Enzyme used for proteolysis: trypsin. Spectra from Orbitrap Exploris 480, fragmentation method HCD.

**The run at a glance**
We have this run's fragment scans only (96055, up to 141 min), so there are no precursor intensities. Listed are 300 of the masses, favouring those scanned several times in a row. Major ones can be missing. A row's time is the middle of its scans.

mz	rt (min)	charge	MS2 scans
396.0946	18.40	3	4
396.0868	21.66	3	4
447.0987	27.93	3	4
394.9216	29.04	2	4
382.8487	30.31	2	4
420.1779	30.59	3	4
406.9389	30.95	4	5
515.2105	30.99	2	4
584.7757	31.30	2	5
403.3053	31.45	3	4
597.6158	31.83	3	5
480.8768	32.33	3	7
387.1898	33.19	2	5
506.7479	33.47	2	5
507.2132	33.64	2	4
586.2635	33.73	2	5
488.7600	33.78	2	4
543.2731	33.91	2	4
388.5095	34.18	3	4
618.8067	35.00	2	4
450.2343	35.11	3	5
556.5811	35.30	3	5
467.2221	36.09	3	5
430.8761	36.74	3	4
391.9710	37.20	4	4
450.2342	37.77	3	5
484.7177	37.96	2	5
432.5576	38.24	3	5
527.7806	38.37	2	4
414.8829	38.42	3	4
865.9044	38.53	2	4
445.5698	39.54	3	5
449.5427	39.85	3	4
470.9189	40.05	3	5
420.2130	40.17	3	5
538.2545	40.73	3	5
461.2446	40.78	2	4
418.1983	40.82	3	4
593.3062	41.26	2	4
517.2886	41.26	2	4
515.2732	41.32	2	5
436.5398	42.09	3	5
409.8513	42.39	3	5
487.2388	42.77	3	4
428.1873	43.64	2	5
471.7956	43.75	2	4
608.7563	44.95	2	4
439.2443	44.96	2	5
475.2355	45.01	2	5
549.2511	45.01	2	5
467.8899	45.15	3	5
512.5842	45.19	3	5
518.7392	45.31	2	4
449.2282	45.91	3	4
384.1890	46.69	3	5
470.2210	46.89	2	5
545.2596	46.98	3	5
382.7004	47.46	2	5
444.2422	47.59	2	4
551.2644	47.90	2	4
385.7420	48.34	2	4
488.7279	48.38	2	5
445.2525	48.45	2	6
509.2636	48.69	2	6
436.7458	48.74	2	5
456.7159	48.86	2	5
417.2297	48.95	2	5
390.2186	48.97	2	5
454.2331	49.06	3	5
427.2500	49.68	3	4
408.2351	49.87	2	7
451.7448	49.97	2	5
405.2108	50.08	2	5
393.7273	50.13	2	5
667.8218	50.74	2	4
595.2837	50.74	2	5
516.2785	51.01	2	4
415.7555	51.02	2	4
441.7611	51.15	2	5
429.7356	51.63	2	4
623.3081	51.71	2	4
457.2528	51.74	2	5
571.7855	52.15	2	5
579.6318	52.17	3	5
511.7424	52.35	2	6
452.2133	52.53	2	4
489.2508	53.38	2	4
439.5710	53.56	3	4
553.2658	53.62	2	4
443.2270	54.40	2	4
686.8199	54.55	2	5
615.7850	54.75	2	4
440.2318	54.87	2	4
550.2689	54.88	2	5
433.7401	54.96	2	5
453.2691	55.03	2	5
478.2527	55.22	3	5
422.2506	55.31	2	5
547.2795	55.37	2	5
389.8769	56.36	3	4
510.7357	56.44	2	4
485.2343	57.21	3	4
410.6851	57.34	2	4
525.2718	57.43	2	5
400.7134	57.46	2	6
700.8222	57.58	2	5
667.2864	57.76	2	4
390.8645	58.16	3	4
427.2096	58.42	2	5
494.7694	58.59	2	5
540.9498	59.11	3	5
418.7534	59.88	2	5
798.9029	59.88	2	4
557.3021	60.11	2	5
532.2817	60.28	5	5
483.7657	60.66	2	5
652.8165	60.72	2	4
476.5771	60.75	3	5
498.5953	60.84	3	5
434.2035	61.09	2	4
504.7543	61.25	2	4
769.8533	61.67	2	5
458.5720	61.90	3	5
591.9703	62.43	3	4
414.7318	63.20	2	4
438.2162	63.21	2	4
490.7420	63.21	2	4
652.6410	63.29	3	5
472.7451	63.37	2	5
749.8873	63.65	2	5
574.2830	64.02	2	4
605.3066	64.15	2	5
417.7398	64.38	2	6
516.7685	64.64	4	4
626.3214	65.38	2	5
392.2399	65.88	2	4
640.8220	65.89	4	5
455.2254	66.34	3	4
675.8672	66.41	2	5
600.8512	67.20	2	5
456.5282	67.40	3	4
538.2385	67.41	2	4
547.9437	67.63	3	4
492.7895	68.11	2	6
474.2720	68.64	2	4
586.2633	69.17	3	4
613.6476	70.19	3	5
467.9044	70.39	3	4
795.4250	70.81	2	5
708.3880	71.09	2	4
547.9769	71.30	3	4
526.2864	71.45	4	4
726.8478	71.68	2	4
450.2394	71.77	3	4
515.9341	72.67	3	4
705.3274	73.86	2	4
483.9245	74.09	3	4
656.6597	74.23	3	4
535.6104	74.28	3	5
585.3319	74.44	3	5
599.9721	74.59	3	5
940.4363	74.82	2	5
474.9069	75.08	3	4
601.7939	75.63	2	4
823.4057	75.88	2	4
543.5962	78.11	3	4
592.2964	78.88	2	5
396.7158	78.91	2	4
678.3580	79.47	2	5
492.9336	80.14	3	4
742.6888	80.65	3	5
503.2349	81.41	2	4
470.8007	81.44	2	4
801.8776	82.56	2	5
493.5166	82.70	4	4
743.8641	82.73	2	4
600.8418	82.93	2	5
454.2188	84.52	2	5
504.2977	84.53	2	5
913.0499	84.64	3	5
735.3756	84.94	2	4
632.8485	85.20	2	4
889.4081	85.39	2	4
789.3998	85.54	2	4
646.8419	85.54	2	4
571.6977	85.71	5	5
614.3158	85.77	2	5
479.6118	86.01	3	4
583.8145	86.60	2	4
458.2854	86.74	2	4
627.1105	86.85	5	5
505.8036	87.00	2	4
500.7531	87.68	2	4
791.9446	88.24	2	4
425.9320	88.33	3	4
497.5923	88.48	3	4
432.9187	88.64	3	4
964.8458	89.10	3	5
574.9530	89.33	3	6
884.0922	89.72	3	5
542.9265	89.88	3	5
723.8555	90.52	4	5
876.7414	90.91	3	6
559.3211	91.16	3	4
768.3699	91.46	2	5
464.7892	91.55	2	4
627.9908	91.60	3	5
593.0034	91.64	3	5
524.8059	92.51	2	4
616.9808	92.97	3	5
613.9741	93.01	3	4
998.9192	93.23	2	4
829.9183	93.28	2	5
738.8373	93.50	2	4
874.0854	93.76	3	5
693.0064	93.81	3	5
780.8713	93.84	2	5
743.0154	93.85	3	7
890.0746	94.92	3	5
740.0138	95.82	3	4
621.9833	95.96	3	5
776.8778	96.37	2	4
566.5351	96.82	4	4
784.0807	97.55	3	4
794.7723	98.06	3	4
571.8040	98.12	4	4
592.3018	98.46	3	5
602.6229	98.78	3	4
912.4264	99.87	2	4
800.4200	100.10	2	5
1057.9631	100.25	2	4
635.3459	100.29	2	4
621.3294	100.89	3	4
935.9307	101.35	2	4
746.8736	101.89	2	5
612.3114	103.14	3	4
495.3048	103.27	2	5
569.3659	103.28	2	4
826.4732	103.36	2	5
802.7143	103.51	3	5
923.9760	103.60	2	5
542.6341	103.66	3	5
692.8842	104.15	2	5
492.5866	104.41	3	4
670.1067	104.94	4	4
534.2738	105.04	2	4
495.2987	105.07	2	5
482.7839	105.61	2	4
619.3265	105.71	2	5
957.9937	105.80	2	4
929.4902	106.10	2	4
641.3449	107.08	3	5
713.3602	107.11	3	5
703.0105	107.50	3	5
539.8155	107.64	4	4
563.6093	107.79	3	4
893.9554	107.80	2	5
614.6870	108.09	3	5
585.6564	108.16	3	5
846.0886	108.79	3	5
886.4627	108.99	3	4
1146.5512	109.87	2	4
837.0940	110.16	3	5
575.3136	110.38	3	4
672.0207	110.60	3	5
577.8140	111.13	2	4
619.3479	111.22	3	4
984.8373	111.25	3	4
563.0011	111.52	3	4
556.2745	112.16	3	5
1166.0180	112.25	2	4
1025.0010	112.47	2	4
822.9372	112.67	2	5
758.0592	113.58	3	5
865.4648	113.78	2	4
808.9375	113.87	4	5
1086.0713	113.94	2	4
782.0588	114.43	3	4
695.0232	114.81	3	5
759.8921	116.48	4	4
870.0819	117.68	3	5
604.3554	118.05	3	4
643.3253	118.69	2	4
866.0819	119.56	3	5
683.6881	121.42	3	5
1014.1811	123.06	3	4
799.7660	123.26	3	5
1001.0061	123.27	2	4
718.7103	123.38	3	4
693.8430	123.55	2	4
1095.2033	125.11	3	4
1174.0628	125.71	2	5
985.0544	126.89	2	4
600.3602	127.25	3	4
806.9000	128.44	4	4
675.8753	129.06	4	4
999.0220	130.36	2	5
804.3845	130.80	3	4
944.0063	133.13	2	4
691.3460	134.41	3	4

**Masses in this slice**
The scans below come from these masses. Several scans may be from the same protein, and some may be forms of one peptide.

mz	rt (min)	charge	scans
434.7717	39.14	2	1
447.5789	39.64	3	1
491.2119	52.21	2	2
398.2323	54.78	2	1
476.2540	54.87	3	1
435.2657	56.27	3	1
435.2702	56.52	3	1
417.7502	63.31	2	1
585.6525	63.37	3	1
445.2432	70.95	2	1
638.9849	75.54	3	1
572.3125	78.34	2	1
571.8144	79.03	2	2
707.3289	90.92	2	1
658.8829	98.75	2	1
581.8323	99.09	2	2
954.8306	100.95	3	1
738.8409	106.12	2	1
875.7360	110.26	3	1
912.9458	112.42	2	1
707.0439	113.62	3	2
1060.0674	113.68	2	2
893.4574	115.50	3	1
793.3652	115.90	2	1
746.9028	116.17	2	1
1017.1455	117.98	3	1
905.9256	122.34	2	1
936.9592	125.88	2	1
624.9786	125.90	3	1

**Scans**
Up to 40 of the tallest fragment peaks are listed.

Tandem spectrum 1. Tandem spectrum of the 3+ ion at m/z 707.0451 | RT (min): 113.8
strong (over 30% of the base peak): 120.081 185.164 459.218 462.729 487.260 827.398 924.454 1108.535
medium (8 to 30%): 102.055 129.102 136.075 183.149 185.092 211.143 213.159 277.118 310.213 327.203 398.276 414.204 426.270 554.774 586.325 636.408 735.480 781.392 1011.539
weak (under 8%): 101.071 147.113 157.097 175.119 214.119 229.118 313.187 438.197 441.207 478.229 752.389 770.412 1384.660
First choice: LVGGVPIVFEPSPPQDPTNR
Certainty: 0.99
Labelled peaks:
101.071: imm. Q
102.055: imm. E
120.081: imm. F
129.102: int. VG-28
157.097: int. VG
175.119: y1
183.149: int. PI-28
185.092: int. PS
185.164: a2
211.143: int. PI
213.159: b2
214.119: int. VGG
277.118: int. FE
310.213: int. VPI
313.187: int. VGGV
327.203: b4
398.276: a5
414.204: y7(2+)
426.270: b5
438.197: int. PPQD
462.729: y8(2+)
487.260: y4
554.774: y10(2+)
586.325: int. PIVFE
636.408: b7
735.480: b8
827.398: y7
924.454: y8
1108.535: y10
1384.660: y12

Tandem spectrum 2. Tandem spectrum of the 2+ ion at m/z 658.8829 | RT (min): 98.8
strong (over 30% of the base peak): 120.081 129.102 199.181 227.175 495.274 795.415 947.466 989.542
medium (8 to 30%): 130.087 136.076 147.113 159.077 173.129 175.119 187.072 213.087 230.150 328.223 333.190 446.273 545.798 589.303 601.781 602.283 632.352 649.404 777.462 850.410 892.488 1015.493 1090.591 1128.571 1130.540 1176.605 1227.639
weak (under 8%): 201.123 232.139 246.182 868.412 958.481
First choice: LLTPDQYVVLR
Certainty: 0.99
Labelled peaks:
136.076: imm. Y
175.119: y1
199.181: a2
213.087: int. PD
227.175: b2
328.223: b3
495.274: y8(2+)
545.798: y9(2+)
649.404: y5
777.462: y6
892.488: y7
989.542: y8
1090.591: y9
Apparently also in the isolation window: DADGYYWITGR, charge 2, m/z 658.80; its peaks: b2 187.072, y2 232.139, y3 333.190, y4 446.273, y5 632.352, y6 795.415, y7 958.481, y8 1015.493

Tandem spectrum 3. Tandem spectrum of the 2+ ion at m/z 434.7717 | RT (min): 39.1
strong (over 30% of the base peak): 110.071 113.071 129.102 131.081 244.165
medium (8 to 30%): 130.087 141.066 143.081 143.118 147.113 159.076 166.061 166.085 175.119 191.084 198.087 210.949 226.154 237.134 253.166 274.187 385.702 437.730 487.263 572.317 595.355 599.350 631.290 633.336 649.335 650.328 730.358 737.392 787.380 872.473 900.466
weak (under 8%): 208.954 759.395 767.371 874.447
First choice: LRPVEVR
Certainty: 0.30
Labelled peaks:
175.119: y1
253.166: b2-17
274.187: y2
595.355: b5
599.350: y5

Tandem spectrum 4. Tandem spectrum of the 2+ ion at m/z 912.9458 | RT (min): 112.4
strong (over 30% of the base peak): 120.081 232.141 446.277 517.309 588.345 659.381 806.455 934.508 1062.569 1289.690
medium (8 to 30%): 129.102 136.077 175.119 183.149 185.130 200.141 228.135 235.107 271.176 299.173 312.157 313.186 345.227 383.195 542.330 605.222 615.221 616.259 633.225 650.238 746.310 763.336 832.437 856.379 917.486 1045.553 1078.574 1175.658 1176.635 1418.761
First choice: FDGSENLQQFAAATLGR
Certainty: 0.99
Labelled peaks:
120.081: imm. F
175.119: y1
200.141: int. NL-28
228.135: int. NL
232.141: y2
235.107: a2
345.227: y3
446.277: y4
517.309: y5
588.345: y6
633.225: b6-17
650.238: b6
659.381: y7
746.310: b7-17
763.336: b7
806.455: y8
917.486: y9-17
934.508: y9
1045.553: y10-17
1062.569: y10
1175.658: y11
1289.690: y12
1418.761: y13

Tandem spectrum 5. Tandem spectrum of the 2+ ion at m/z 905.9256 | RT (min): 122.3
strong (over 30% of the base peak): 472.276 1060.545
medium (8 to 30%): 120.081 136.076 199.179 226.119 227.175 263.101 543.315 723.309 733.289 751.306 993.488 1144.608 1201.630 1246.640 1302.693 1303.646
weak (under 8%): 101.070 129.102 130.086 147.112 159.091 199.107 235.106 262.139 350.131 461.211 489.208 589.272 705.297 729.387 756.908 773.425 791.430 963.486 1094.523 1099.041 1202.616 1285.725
First choice: FDSGTGWPSFWAPLDK
Certainty: 0.99
Labelled peaks:
120.081: imm. F
129.102: y1-18
130.086: y1-17
147.112: y1
159.091: imm. W
235.106: a2
262.139: y2
263.101: b2
350.131: b3
472.276: y4
543.315: y5
589.272: int. PSFWA
723.309: a7
729.387: y6
733.289: b7-18
751.306: b7
963.486: y8
1060.545: y9
1246.640: y10
1303.646: y11

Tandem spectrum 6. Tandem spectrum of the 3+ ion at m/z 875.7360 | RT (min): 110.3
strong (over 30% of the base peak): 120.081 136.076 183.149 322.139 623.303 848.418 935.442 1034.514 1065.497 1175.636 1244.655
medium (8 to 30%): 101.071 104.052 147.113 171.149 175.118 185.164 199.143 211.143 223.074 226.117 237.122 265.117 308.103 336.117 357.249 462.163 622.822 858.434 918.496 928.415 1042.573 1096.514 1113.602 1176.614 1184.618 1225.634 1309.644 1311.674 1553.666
First choice: FC(cam)FTSSSEVYGDPLVSPQPESYK as its M+1 isotope
Certainty: 0.90
Labelled peaks:
101.071: imm. Q
120.081: imm. F
136.076: imm. Y
147.113: y1
183.149: int. PL-28
211.143: int. PL
226.117: int. PQ
308.103: b2
336.117: int. YGD
622.822: y11(2+)
623.303: y5
848.418: y7
935.442: y8
1034.514: y9
1244.655: y11

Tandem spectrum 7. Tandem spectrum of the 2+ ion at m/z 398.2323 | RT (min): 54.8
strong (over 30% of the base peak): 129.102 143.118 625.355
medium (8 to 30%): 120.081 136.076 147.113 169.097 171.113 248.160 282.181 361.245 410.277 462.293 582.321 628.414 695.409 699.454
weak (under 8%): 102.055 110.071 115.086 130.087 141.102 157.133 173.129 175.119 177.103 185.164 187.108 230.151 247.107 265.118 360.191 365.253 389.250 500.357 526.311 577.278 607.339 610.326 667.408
First choice: GIYTLTK
Certainty: 0.95
Labelled peaks:
129.102: y1-18
130.087: y1-17
136.076: imm. Y
143.118: a2
147.113: y1
171.113: b2
230.151: y2-18
247.107: int. YT-18
248.160: y2
265.118: int. YT
361.245: y3
462.293: y4
607.339: y5-18
625.355: y5

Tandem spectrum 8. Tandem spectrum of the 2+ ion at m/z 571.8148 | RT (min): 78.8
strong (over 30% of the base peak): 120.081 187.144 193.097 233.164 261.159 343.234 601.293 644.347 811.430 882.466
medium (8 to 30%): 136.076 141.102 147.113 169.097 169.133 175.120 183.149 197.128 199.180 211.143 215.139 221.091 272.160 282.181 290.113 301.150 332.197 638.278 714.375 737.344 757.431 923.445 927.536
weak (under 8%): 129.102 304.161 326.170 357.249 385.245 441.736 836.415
First choice: FIAPIPAEER
Certainty: 0.99
Labelled peaks:
120.081: imm. F
141.102: int. AP-28
169.097: int. AP
175.120: y1
183.149: int. PI-28
211.143: int. PI
233.164: a2
261.159: b2
282.181: int. IAP
301.150: y5(2+)
304.161: y2
332.197: b3
441.736: y8(2+)
601.293: y5
714.375: y6
811.430: y7
882.466: y8
Apparently also in the isolation window: TIGIIGGGQLGR, charge 2, m/z 571.34; its peaks: b2 215.139, b3 272.160, b4 385.245, y7 644.347, y8 757.431, y10 927.536

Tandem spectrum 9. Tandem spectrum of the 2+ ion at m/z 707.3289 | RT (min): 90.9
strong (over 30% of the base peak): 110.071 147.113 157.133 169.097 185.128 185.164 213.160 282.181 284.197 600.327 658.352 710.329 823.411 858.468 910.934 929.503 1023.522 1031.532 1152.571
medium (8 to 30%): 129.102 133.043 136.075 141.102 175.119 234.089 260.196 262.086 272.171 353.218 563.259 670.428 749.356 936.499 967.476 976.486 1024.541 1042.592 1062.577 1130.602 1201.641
First choice: C(cam)TESLLFEMQR
Certainty: 0.99
Labelled peaks:
133.043: a1
175.119: y1
234.089: a2
262.086: b2
563.259: y4
710.329: y5
823.411: y6
936.499: y7
1023.522: y8
1152.571: y9
Apparently also in the isolation window: AMPAIATVPESIGR, charge 2, m/z 706.88; its peaks: y6 658.352, y8 858.468, y9 929.503, y10 1042.592

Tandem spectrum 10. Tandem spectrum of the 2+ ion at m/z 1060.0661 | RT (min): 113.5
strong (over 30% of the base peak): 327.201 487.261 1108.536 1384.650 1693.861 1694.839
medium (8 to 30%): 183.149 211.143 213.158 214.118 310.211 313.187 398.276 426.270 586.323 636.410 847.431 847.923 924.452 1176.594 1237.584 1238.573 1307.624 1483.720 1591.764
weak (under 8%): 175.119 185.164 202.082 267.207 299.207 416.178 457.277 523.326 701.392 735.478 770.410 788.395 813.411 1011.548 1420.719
The same neutral mass as scan 1, in a different charge state and at about the same time. The peaks in common include scan 1's b5, b7, b8, y1, y4, y8, y10 and y12.
First choice: LVGGVPIVFEPSPPQDPTNR
Certainty: 0.99
Labelled peaks:
175.119: y1
183.149: int. PI-28
185.164: a2
211.143: int. PI
213.158: b2
214.118: int. VGG
299.207: a4
310.211: int. VPI
313.187: int. VGGV
327.201: b4
398.276: a5
426.270: b5
487.261: y4
523.326: b6
586.323: int. PIVFE
636.410: b7
735.478: b8
847.431: y15(2+)
924.452: y8
1108.536: y10
1237.584: y11
1384.650: y12
1483.720: y13
1693.861: y15

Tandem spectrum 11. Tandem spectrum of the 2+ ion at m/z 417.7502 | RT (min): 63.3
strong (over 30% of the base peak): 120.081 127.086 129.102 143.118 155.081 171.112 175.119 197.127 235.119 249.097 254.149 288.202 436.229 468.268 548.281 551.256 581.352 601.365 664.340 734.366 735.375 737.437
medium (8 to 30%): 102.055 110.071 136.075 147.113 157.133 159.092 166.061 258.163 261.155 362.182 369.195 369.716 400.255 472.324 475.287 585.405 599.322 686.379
First choice: PGVIVHGR
Certainty: 0.99
Labelled peaks:
110.071: imm. H
127.086: a2
155.081: b2
175.119: y1
254.149: b3
369.195: y3
468.268: y4
581.352: y5
737.437: y7

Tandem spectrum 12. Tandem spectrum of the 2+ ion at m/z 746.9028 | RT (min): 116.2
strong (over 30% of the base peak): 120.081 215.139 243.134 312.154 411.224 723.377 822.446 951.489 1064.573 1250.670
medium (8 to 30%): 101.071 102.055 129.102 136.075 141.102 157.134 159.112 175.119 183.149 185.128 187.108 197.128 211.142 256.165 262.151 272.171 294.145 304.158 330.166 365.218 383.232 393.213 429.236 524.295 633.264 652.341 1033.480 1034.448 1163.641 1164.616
First choice: EISVLEVAQYVSR
Certainty: 0.99
Labelled peaks:
101.071: imm. Q
102.055: a1
136.075: imm. Y
159.112: int. SV-28
175.119: y1
187.108: int. SV
215.139: a2
243.134: b2
262.151: y2
312.154: b3-18
330.166: b3
411.224: b4-18
429.236: b4
652.341: y5
723.377: y6
822.446: y7
951.489: y8
1064.573: y9
1163.641: y10
1250.670: y11

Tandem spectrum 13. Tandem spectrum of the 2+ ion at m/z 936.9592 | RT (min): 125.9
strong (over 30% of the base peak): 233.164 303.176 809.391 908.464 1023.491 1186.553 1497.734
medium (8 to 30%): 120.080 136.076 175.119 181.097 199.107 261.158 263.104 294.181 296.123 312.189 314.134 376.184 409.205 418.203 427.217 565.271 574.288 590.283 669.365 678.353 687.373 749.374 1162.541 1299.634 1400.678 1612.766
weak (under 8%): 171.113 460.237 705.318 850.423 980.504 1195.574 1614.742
First choice: LFDPTLYDVMLFDQR
Certainty: 0.99
Labelled peaks:
120.080: imm. F
136.076: imm. Y
171.113: int. PT-28
175.119: y1
181.097: int. PT-18
199.107: int. PT
233.164: a2
261.158: b2
263.104: int. FD
294.181: int. PTL-18
296.123: int. DPT-18
303.176: y2
312.189: int. PTL
314.134: int. DPT
376.184: b3
418.203: y3
427.217: int. DPTL
565.271: y4
574.288: b5
590.283: int. PTLYD
669.365: b6-18
678.353: y5
687.373: b6
749.374: y12(2+)
809.391: y6
850.423: b7
908.464: y7
1023.491: y8
1186.553: y9
1195.574: b10
1299.634: y10
1400.678: y11
1497.734: y12
1612.766: y13

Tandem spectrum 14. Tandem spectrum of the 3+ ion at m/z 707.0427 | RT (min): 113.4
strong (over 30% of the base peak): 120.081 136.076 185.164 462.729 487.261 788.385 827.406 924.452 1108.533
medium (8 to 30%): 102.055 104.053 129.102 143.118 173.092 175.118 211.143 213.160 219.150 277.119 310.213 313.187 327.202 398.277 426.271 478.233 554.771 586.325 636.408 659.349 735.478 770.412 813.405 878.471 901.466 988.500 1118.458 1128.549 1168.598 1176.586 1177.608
Same precursor as scan 1 and at about the same time. Recurring here: scan 1's b8, y1, y4, y7, y8, y8(2+), y10 and y10(2+).
First choice: LVGGVPIVFEPSPPQDPTNR
Certainty: 0.99
Labelled peaks:
102.055: imm. E
120.081: imm. F
175.118: y1
185.164: a2
211.143: int. PI
213.160: b2
277.119: int. FE
310.213: int. VPI
313.187: int. VGGV
327.202: b4
398.277: a5
426.271: b5
462.729: y8(2+)
487.261: y4
554.771: y10(2+)
586.325: int. PIVFE
636.408: b7
735.478: b8
827.406: y7
924.452: y8
1108.533: y10
Apparently also in the isolation window: NSVDLGNIMSTSIEDQIQR, charge 3, m/z 707.34; its peaks: y5 659.349, y6 788.385, b8 813.405, y8 988.500, y10 1176.586

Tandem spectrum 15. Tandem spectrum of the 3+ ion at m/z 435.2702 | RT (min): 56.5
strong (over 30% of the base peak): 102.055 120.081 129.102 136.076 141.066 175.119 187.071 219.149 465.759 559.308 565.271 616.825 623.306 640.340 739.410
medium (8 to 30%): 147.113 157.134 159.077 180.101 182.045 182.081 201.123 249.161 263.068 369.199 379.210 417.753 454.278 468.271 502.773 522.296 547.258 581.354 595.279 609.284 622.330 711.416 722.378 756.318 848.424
Relative to scan 11, the neutral mass is about 469.30 Da heavier. Shared peaks include scan 11's y1, y3, y4 and y5.
First choice: LKDIPGVIVHGR
Certainty: 0.90
Labelled peaks:
175.119: y1
369.199: y3
417.753: y8(2+)
468.271: y4
581.354: y5
Apparently also in the isolation window: ADIRPSVEGGFR, charge 3, m/z 435.23; its peaks: b2 187.071, y3 379.210, y5 565.271, b6 640.340, b7 739.410, y8 848.424

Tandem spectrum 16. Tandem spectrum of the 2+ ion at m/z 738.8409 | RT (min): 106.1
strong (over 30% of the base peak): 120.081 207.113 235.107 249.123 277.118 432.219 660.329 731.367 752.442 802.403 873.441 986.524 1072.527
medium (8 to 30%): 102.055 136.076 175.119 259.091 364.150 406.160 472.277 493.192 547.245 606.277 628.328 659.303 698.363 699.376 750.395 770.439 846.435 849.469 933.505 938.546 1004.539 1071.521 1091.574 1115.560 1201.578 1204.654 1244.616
First choice: FEEPEFAYAFAR
Certainty: 0.90
Labelled peaks:
102.055: imm. E
120.081: imm. F
136.076: imm. Y
175.119: y1
249.123: a2
277.118: b2
406.160: b3
698.363: y6
1071.521: y9

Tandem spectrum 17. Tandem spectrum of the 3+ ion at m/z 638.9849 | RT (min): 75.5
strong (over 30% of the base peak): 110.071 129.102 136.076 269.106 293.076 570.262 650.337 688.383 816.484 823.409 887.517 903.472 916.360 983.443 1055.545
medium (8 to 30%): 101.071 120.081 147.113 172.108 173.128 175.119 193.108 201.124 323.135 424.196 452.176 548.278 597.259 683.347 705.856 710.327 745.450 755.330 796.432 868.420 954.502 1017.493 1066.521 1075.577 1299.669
First choice: QAGTEQPFTSALLHEER as its M+1 isotope
Certainty: 0.90
Labelled peaks:
101.071: a1
110.071: imm. H
120.081: imm. F
172.108: a2
175.119: y1
570.262: y4
597.259: b6-18
650.337: y11(2+)
683.347: y5
705.856: y12-17(2+)
796.432: y6
954.502: y8
1055.545: y9
1299.669: y11

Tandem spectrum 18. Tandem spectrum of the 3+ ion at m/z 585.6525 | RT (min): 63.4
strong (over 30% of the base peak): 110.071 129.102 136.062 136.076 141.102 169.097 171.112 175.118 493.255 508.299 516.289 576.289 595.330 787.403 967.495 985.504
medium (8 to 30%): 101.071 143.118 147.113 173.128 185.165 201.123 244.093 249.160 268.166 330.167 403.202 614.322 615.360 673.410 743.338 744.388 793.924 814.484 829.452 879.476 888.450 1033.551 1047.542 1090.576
First choice: PAVFLHGGPGGGISPVHR
Certainty: 0.99
Labelled peaks:
110.071: imm. H
141.102: a2
169.097: b2
175.118: y1
268.166: b3
508.299: y4
595.330: y5
614.322: y13(2+)
744.388: y15(2+)
793.924: y16(2+)
829.452: y17(2+)
879.476: y9
1033.551: y11
1047.542: b12
1090.576: y12

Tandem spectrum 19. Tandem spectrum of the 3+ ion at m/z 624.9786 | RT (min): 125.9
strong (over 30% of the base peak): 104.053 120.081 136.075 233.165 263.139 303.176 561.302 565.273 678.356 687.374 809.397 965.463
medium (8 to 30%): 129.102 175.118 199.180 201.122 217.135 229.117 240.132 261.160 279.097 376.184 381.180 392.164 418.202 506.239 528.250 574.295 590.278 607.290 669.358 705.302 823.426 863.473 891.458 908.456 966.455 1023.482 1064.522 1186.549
Same neutral mass as scan 13, at another charge and at about the same time. Recurring here: that scan's y2, y3, y4, y5, y6, y7, y8 and y9.
First choice: LFDPTLYDVMLFDQR
Certainty: 0.99
Labelled peaks:
104.053: imm. M
120.081: imm. F
136.075: imm. Y
175.118: y1
233.165: a2
261.160: b2
279.097: int. YD
303.176: y2
376.184: b3
418.202: y3
565.273: y4
574.295: b5
590.278: int. PTLYD
669.358: b6-18
678.356: y5
687.374: b6
809.397: y6
908.456: y7
965.463: b8
1023.482: y8
1064.522: b9
1186.549: y9

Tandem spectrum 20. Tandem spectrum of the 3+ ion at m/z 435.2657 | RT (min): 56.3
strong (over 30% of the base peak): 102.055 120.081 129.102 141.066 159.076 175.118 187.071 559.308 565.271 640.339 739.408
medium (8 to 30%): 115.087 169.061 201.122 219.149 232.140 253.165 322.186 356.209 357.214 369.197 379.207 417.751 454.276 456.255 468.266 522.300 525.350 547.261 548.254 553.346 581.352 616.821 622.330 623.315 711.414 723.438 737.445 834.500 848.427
Same precursor as scan 15 and at about the same time. Shared peaks include scan 15's y1, y3, y4, y5 and y8(2+).
First choice: LKDIPGVIVHGR
Certainty: 0.99
Labelled peaks:
175.118: y1
232.140: y2
357.214: b3
369.197: y3
417.751: y8(2+)
468.266: y4
581.352: y5
723.438: b7
737.445: y7
834.500: y8
Apparently also in the isolation window: ADIRPSVEGGFR, charge 3, m/z 435.23; its peaks: b2 187.071, y2 322.186, y3 379.207, b4 456.255, y5 565.271, b6 640.339, b7 739.408, y8 848.427

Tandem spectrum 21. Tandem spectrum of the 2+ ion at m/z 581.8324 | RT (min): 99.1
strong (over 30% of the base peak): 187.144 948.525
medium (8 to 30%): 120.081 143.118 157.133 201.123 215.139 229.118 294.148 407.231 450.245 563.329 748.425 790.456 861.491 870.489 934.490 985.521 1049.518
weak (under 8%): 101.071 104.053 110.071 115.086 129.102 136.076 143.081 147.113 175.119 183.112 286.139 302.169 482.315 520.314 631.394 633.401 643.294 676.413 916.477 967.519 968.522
First choice: TISANLLGAFR
Certainty: 0.99
Labelled peaks:
120.081: imm. F
175.119: y1
183.112: int. IS-18
187.144: a2
201.123: int. IS
215.139: b2
302.169: b3
450.245: y4
563.329: y5
676.413: y6
790.456: y7
861.491: y8
948.525: y9
Apparently also in the isolation window: IDGEDLLIM(ox)K, charge 2, m/z 581.80; its peaks: y1 147.113, b2 229.118, b3 286.139, y2 294.148, y3 407.231, y4 520.314, y5 633.401, b6 643.294, y6 748.425, y8 934.490, y9 1049.518

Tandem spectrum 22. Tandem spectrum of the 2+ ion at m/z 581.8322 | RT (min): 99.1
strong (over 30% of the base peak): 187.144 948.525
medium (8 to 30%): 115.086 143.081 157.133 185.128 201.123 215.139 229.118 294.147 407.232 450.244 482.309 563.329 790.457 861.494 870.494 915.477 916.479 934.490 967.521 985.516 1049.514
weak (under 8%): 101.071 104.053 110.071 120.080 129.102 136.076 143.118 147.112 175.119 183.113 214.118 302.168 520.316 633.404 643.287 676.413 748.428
Same precursor as scan 21 and at about the same time. The peaks in common include scan 21's b3, y1, y4, y5, y6, y7, y8 and y9.
First choice: TISANLLGAFR
Certainty: 0.99
Labelled peaks:
120.080: imm. F
175.119: y1
183.113: int. IS-18
187.144: a2
201.123: int. IS
215.139: b2
302.168: b3
450.244: y4
563.329: y5
676.413: y6
790.457: y7
861.494: y8
948.525: y9
Apparently also in the isolation window: IDGEDLLIM(ox)K, charge 2, m/z 581.80; its peaks: y1 147.112, b2 229.118, y2 294.147, y3 407.232, y4 520.316, y5 633.404, y6 748.428, y8 934.490, y9 1049.514

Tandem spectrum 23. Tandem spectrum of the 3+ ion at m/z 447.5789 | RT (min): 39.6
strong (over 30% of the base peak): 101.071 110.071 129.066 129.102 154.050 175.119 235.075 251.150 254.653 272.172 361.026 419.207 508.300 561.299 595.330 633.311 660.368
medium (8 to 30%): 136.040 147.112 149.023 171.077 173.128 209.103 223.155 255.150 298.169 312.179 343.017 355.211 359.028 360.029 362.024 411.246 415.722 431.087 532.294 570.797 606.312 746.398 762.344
Compared with scan 18, this peptide measures about 414.22 Da lighter. Shared peaks include that scan's y1, y4 and y5. Shifted by that mass: scan 18's b12 to 633.311 (b8 here).
First choice: LHGGPGGGISPVHR
Certainty: 0.99
Labelled peaks:
110.071: imm. H
175.119: y1
223.155: a2
251.150: b2
254.653: y4(2+)
298.169: y5(2+)
312.179: y2
411.246: y3
508.300: y4
595.330: y5
633.311: b8
746.398: b9

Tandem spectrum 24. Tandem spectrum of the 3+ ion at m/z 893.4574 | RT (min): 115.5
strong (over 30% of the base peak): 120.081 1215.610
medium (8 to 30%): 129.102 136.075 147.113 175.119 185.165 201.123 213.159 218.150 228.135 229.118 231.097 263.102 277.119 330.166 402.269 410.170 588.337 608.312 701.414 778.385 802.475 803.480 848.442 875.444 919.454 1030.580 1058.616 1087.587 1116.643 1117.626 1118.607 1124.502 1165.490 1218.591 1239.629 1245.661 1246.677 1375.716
First choice: VESISPASGSSFSLLPAQNTTGNWVK as its M+1 isotope
Certainty: 0.60
Labelled peaks:
120.081: imm. F
129.102: y1-18
147.113: y1
201.123: a2
229.118: b2
330.166: int. ESI
608.312: y11(2+)
919.454: y8
1215.610: y11

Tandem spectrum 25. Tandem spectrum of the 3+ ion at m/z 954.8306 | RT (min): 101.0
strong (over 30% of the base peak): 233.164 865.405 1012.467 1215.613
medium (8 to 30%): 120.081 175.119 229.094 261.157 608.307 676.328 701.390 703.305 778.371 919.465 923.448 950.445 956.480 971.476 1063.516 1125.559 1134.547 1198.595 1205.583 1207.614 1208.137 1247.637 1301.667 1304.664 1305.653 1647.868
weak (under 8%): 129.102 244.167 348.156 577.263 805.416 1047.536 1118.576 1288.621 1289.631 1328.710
First choice: GKVESISPASGSSFSLLPAQNTTGNWVK
Certainty: 0.90
Labelled peaks:
120.081: imm. F
129.102: y1-18
608.307: y11(2+)
701.390: b7
805.416: y7
919.465: y8
1047.536: y9
1118.576: y10
1198.595: y11-17
1207.614: b25-17(2+)
1215.613: y11
1289.631: y25(2+)
1328.710: y12
1647.868: b17
Apparently also in the isolation window: NNEDM(ox)YLFSPYDVER, charge 2, m/z 954.41; its peaks: y1 175.119, b2 229.094, y6 778.371, y7 865.405, y9 1125.559, y10 1288.621

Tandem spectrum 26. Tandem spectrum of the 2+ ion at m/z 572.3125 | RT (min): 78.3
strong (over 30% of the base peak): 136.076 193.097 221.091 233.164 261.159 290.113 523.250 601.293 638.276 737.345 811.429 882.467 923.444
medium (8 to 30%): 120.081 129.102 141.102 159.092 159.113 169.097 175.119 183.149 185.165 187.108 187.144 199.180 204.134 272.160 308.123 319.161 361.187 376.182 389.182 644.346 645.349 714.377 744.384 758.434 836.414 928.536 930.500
First choice: FIAPIPAEER as its M+1 isotope
Certainty: 0.99
Labelled peaks:
120.081: imm. F
175.119: y1
233.164: a2
261.159: b2
601.293: y5
714.377: y6
811.429: y7
882.467: y8

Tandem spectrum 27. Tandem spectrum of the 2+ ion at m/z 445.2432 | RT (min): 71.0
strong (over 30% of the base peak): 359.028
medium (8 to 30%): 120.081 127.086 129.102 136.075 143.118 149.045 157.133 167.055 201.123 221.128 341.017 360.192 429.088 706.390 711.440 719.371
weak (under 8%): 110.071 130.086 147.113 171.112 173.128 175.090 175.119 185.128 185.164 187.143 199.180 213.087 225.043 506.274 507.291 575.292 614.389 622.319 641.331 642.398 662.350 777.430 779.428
First choice: GLPDFVNK
Certainty: 0.80
Labelled peaks:
120.081: imm. F
129.102: y1-18
130.086: y1-17
143.118: a2
147.113: y1
171.112: b2
360.192: y6(2+)
507.291: y4
622.319: y5
719.371: y6

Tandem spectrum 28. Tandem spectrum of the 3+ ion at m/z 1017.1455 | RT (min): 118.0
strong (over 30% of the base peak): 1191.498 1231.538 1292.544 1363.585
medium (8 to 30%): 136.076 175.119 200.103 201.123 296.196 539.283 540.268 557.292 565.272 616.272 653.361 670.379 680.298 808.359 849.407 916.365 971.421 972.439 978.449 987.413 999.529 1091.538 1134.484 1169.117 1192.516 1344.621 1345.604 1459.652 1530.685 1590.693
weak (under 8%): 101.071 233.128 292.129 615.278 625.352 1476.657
First choice: ASYQQSLAEITQAQADLPYYQDQFDR
Certainty: 0.70
Close rivals: ASYQQSLAEITQAQADIPYYQDQFDR, probability 0.25
These differ only by I and L, which have the same mass.
Labelled peaks for the leading candidate:
101.071: imm. Q
136.076: imm. Y
175.119: y1
200.103: int. QA
292.129: int. YQ
565.272: y4
616.272: y9(2+)
680.298: y5
808.359: y6
849.407: b8
971.421: y7
978.449: b9
1091.538: b10
1134.484: y8
1231.538: y9
1344.621: y10
1459.652: y11
1530.685: y12
Apparently also in the isolation window: ISLENIATGFAGSMDTDYK, charge 2, m/z 1016.98; its peaks: b2 201.123, b5 557.292, b6 670.379, y8 916.365, y9 987.413, y11 1191.498, y12 1292.544, y13 1363.585, y14 1476.657

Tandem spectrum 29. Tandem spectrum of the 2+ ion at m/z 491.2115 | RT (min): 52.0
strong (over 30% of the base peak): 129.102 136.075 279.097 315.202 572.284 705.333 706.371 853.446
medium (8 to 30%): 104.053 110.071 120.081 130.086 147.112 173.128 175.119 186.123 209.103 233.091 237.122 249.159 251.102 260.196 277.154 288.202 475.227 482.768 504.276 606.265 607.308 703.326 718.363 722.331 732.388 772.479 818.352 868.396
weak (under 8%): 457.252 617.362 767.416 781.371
First choice: YDMPC(cam)PAK
Certainty: 0.99
Labelled peaks:
104.053: imm. M
129.102: y1-18
130.086: y1-17
136.075: imm. Y
147.112: y1
251.102: a2
279.097: b2
315.202: y3
475.227: y4
572.284: y5
703.326: y6
818.352: y7

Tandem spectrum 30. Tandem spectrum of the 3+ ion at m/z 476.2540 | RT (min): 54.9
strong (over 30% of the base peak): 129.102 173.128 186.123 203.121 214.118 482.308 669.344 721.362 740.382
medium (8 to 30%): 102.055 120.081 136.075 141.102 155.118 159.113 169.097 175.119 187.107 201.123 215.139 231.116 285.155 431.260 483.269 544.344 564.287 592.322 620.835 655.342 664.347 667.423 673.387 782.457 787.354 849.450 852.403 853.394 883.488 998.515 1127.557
First choice: VSIEDTDGKPPLR
Certainty: 0.99
Labelled peaks:
102.055: imm. E
159.113: a2
169.097: b2-18
175.119: y1
187.107: b2
482.308: y4
564.287: y10(2+)
620.835: y11(2+)
655.342: y12-18(2+)
664.347: y12(2+)
667.423: y6
782.457: y7
883.488: y8
998.515: y9
1127.557: y10

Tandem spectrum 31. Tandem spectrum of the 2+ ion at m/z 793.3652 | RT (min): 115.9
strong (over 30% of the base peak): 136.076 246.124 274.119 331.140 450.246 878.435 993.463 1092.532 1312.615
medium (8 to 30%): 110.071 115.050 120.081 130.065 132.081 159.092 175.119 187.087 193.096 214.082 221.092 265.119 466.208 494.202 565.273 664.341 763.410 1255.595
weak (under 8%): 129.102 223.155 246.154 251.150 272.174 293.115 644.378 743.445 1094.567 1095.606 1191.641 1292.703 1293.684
First choice: SWGYVDDVVDGFAR
Certainty: 0.99
Labelled peaks:
120.081: imm. F
136.076: imm. Y
159.092: imm. W
175.119: y1
193.096: int. GY-28
221.092: int. GY
246.124: a2
246.154: y2
274.119: b2
331.140: b3
450.246: y4
466.208: a4
494.202: b4
565.273: y5
664.341: y6
763.410: y7
878.435: y8
993.463: y9
1092.532: y10
1255.595: y11
1312.615: y12

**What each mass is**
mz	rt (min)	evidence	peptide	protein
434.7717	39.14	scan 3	LRPVEVR (only a guess)	Transmembrane protein (Q1MK70), if the peptide is right
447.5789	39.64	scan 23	LHGGPGGGISPVHR	pip1
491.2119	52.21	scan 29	YDMPC(cam)PAK	pip1
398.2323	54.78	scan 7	GIYTLTK	pip1
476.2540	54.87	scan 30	VSIEDTDGKPPLR	Efflux pump protein (Q1MCQ6)
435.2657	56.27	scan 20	LKDIPGVIVHGR	pip1
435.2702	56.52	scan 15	LKDIPGVIVHGR	pip1
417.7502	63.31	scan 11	PGVIVHGR	pip1
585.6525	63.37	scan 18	PAVFLHGGPGGGISPVHR	pip1
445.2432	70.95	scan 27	GLPDFVNK (uncertain)	Efflux pump protein (Q1MCQ6), if the peptide is right
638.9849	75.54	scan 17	QAGTEQPFTSALLHEER as its M+1 isotope	msrB2
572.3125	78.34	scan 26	FIAPIPAEER as its M+1 isotope	pip1
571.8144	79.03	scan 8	FIAPIPAEER	pip1
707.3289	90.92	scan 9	C(cam)TESLLFEMQR	Sugar decarboxylase (Q1MD60)
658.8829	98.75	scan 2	LLTPDQYVVLR	msrB2
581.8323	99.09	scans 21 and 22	TISANLLGAFR	Sugar decarboxylase (Q1MD60)
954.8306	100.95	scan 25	GKVESISPASGSSFSLLPAQNTTGNWVK	Efflux pump protein (Q1MCQ6)
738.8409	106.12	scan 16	FEEPEFAYAFAR	pip1
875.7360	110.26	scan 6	FC(cam)FTSSSEVYGDPLVSPQPESYK as its M+1 isotope	Sugar decarboxylase (Q1MD60)
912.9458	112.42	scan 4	FDGSENLQQFAAATLGR	Transmembrane protein (Q1MK70)
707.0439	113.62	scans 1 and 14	LVGGVPIVFEPSPPQDPTNR	Sugar decarboxylase (Q1MD60)
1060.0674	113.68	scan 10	LVGGVPIVFEPSPPQDPTNR	Sugar decarboxylase (Q1MD60)
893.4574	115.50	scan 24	VESISPASGSSFSLLPAQNTTGNWVK as its M+1 isotope (uncertain)	Efflux pump protein (Q1MCQ6), if the peptide is right
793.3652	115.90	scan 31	SWGYVDDVVDGFAR	Sugar decarboxylase (Q1MD60)
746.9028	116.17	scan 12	EISVLEVAQYVSR	Sugar decarboxylase (Q1MD60)
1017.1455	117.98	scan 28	ASYQQSLAEITQAQADLPYYQDQFDR (I or L uncertain)	Efflux pump protein (Q1MCQ6)
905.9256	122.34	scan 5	FDSGTGWPSFWAPLDK	msrB2
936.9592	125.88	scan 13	LFDPTLYDVMLFDQR	pip1
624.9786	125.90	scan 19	LFDPTLYDVMLFDQR	pip1

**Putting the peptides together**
- Scans 1, 6, 9, 10, 12, 14, 21, 22 and 31: 6 peptides of Sugar decarboxylase (RL3628, Q1MD60, Rhizobium johnstonii). These scans cover residues 90-100, 111-133, 151-161, 212-225 and 245-277 of its 317 residues.
- Scans 2, 5 and 17: 3 peptides of peptide-methionine (R)-S-oxide reductase (msrB2, Q1MBC9, Rhizobium johnstonii). These scans cover residues 44-71 and 91-106 of its 161 residues.
- Scans 7, 8, 11, 13, 15, 16, 18, 19, 20, 23, 26 and 29: 9 peptides of Proline iminopeptidase (pip1, Q1MJ26, Rhizobium johnstonii). These scans cover residues 40-57, 59-73, 138-144, 166-175, 221-232 and 256-275 of its 320 residues.
- Scans 25, 28 and 30: 3 peptides of Efflux pump protein (RL3784, Q1MCQ6, Rhizobium johnstonii). These scans cover residues 112-137, 282-309 and 318-330 of its 364 residues. Scans 24 and 27 may belong here too.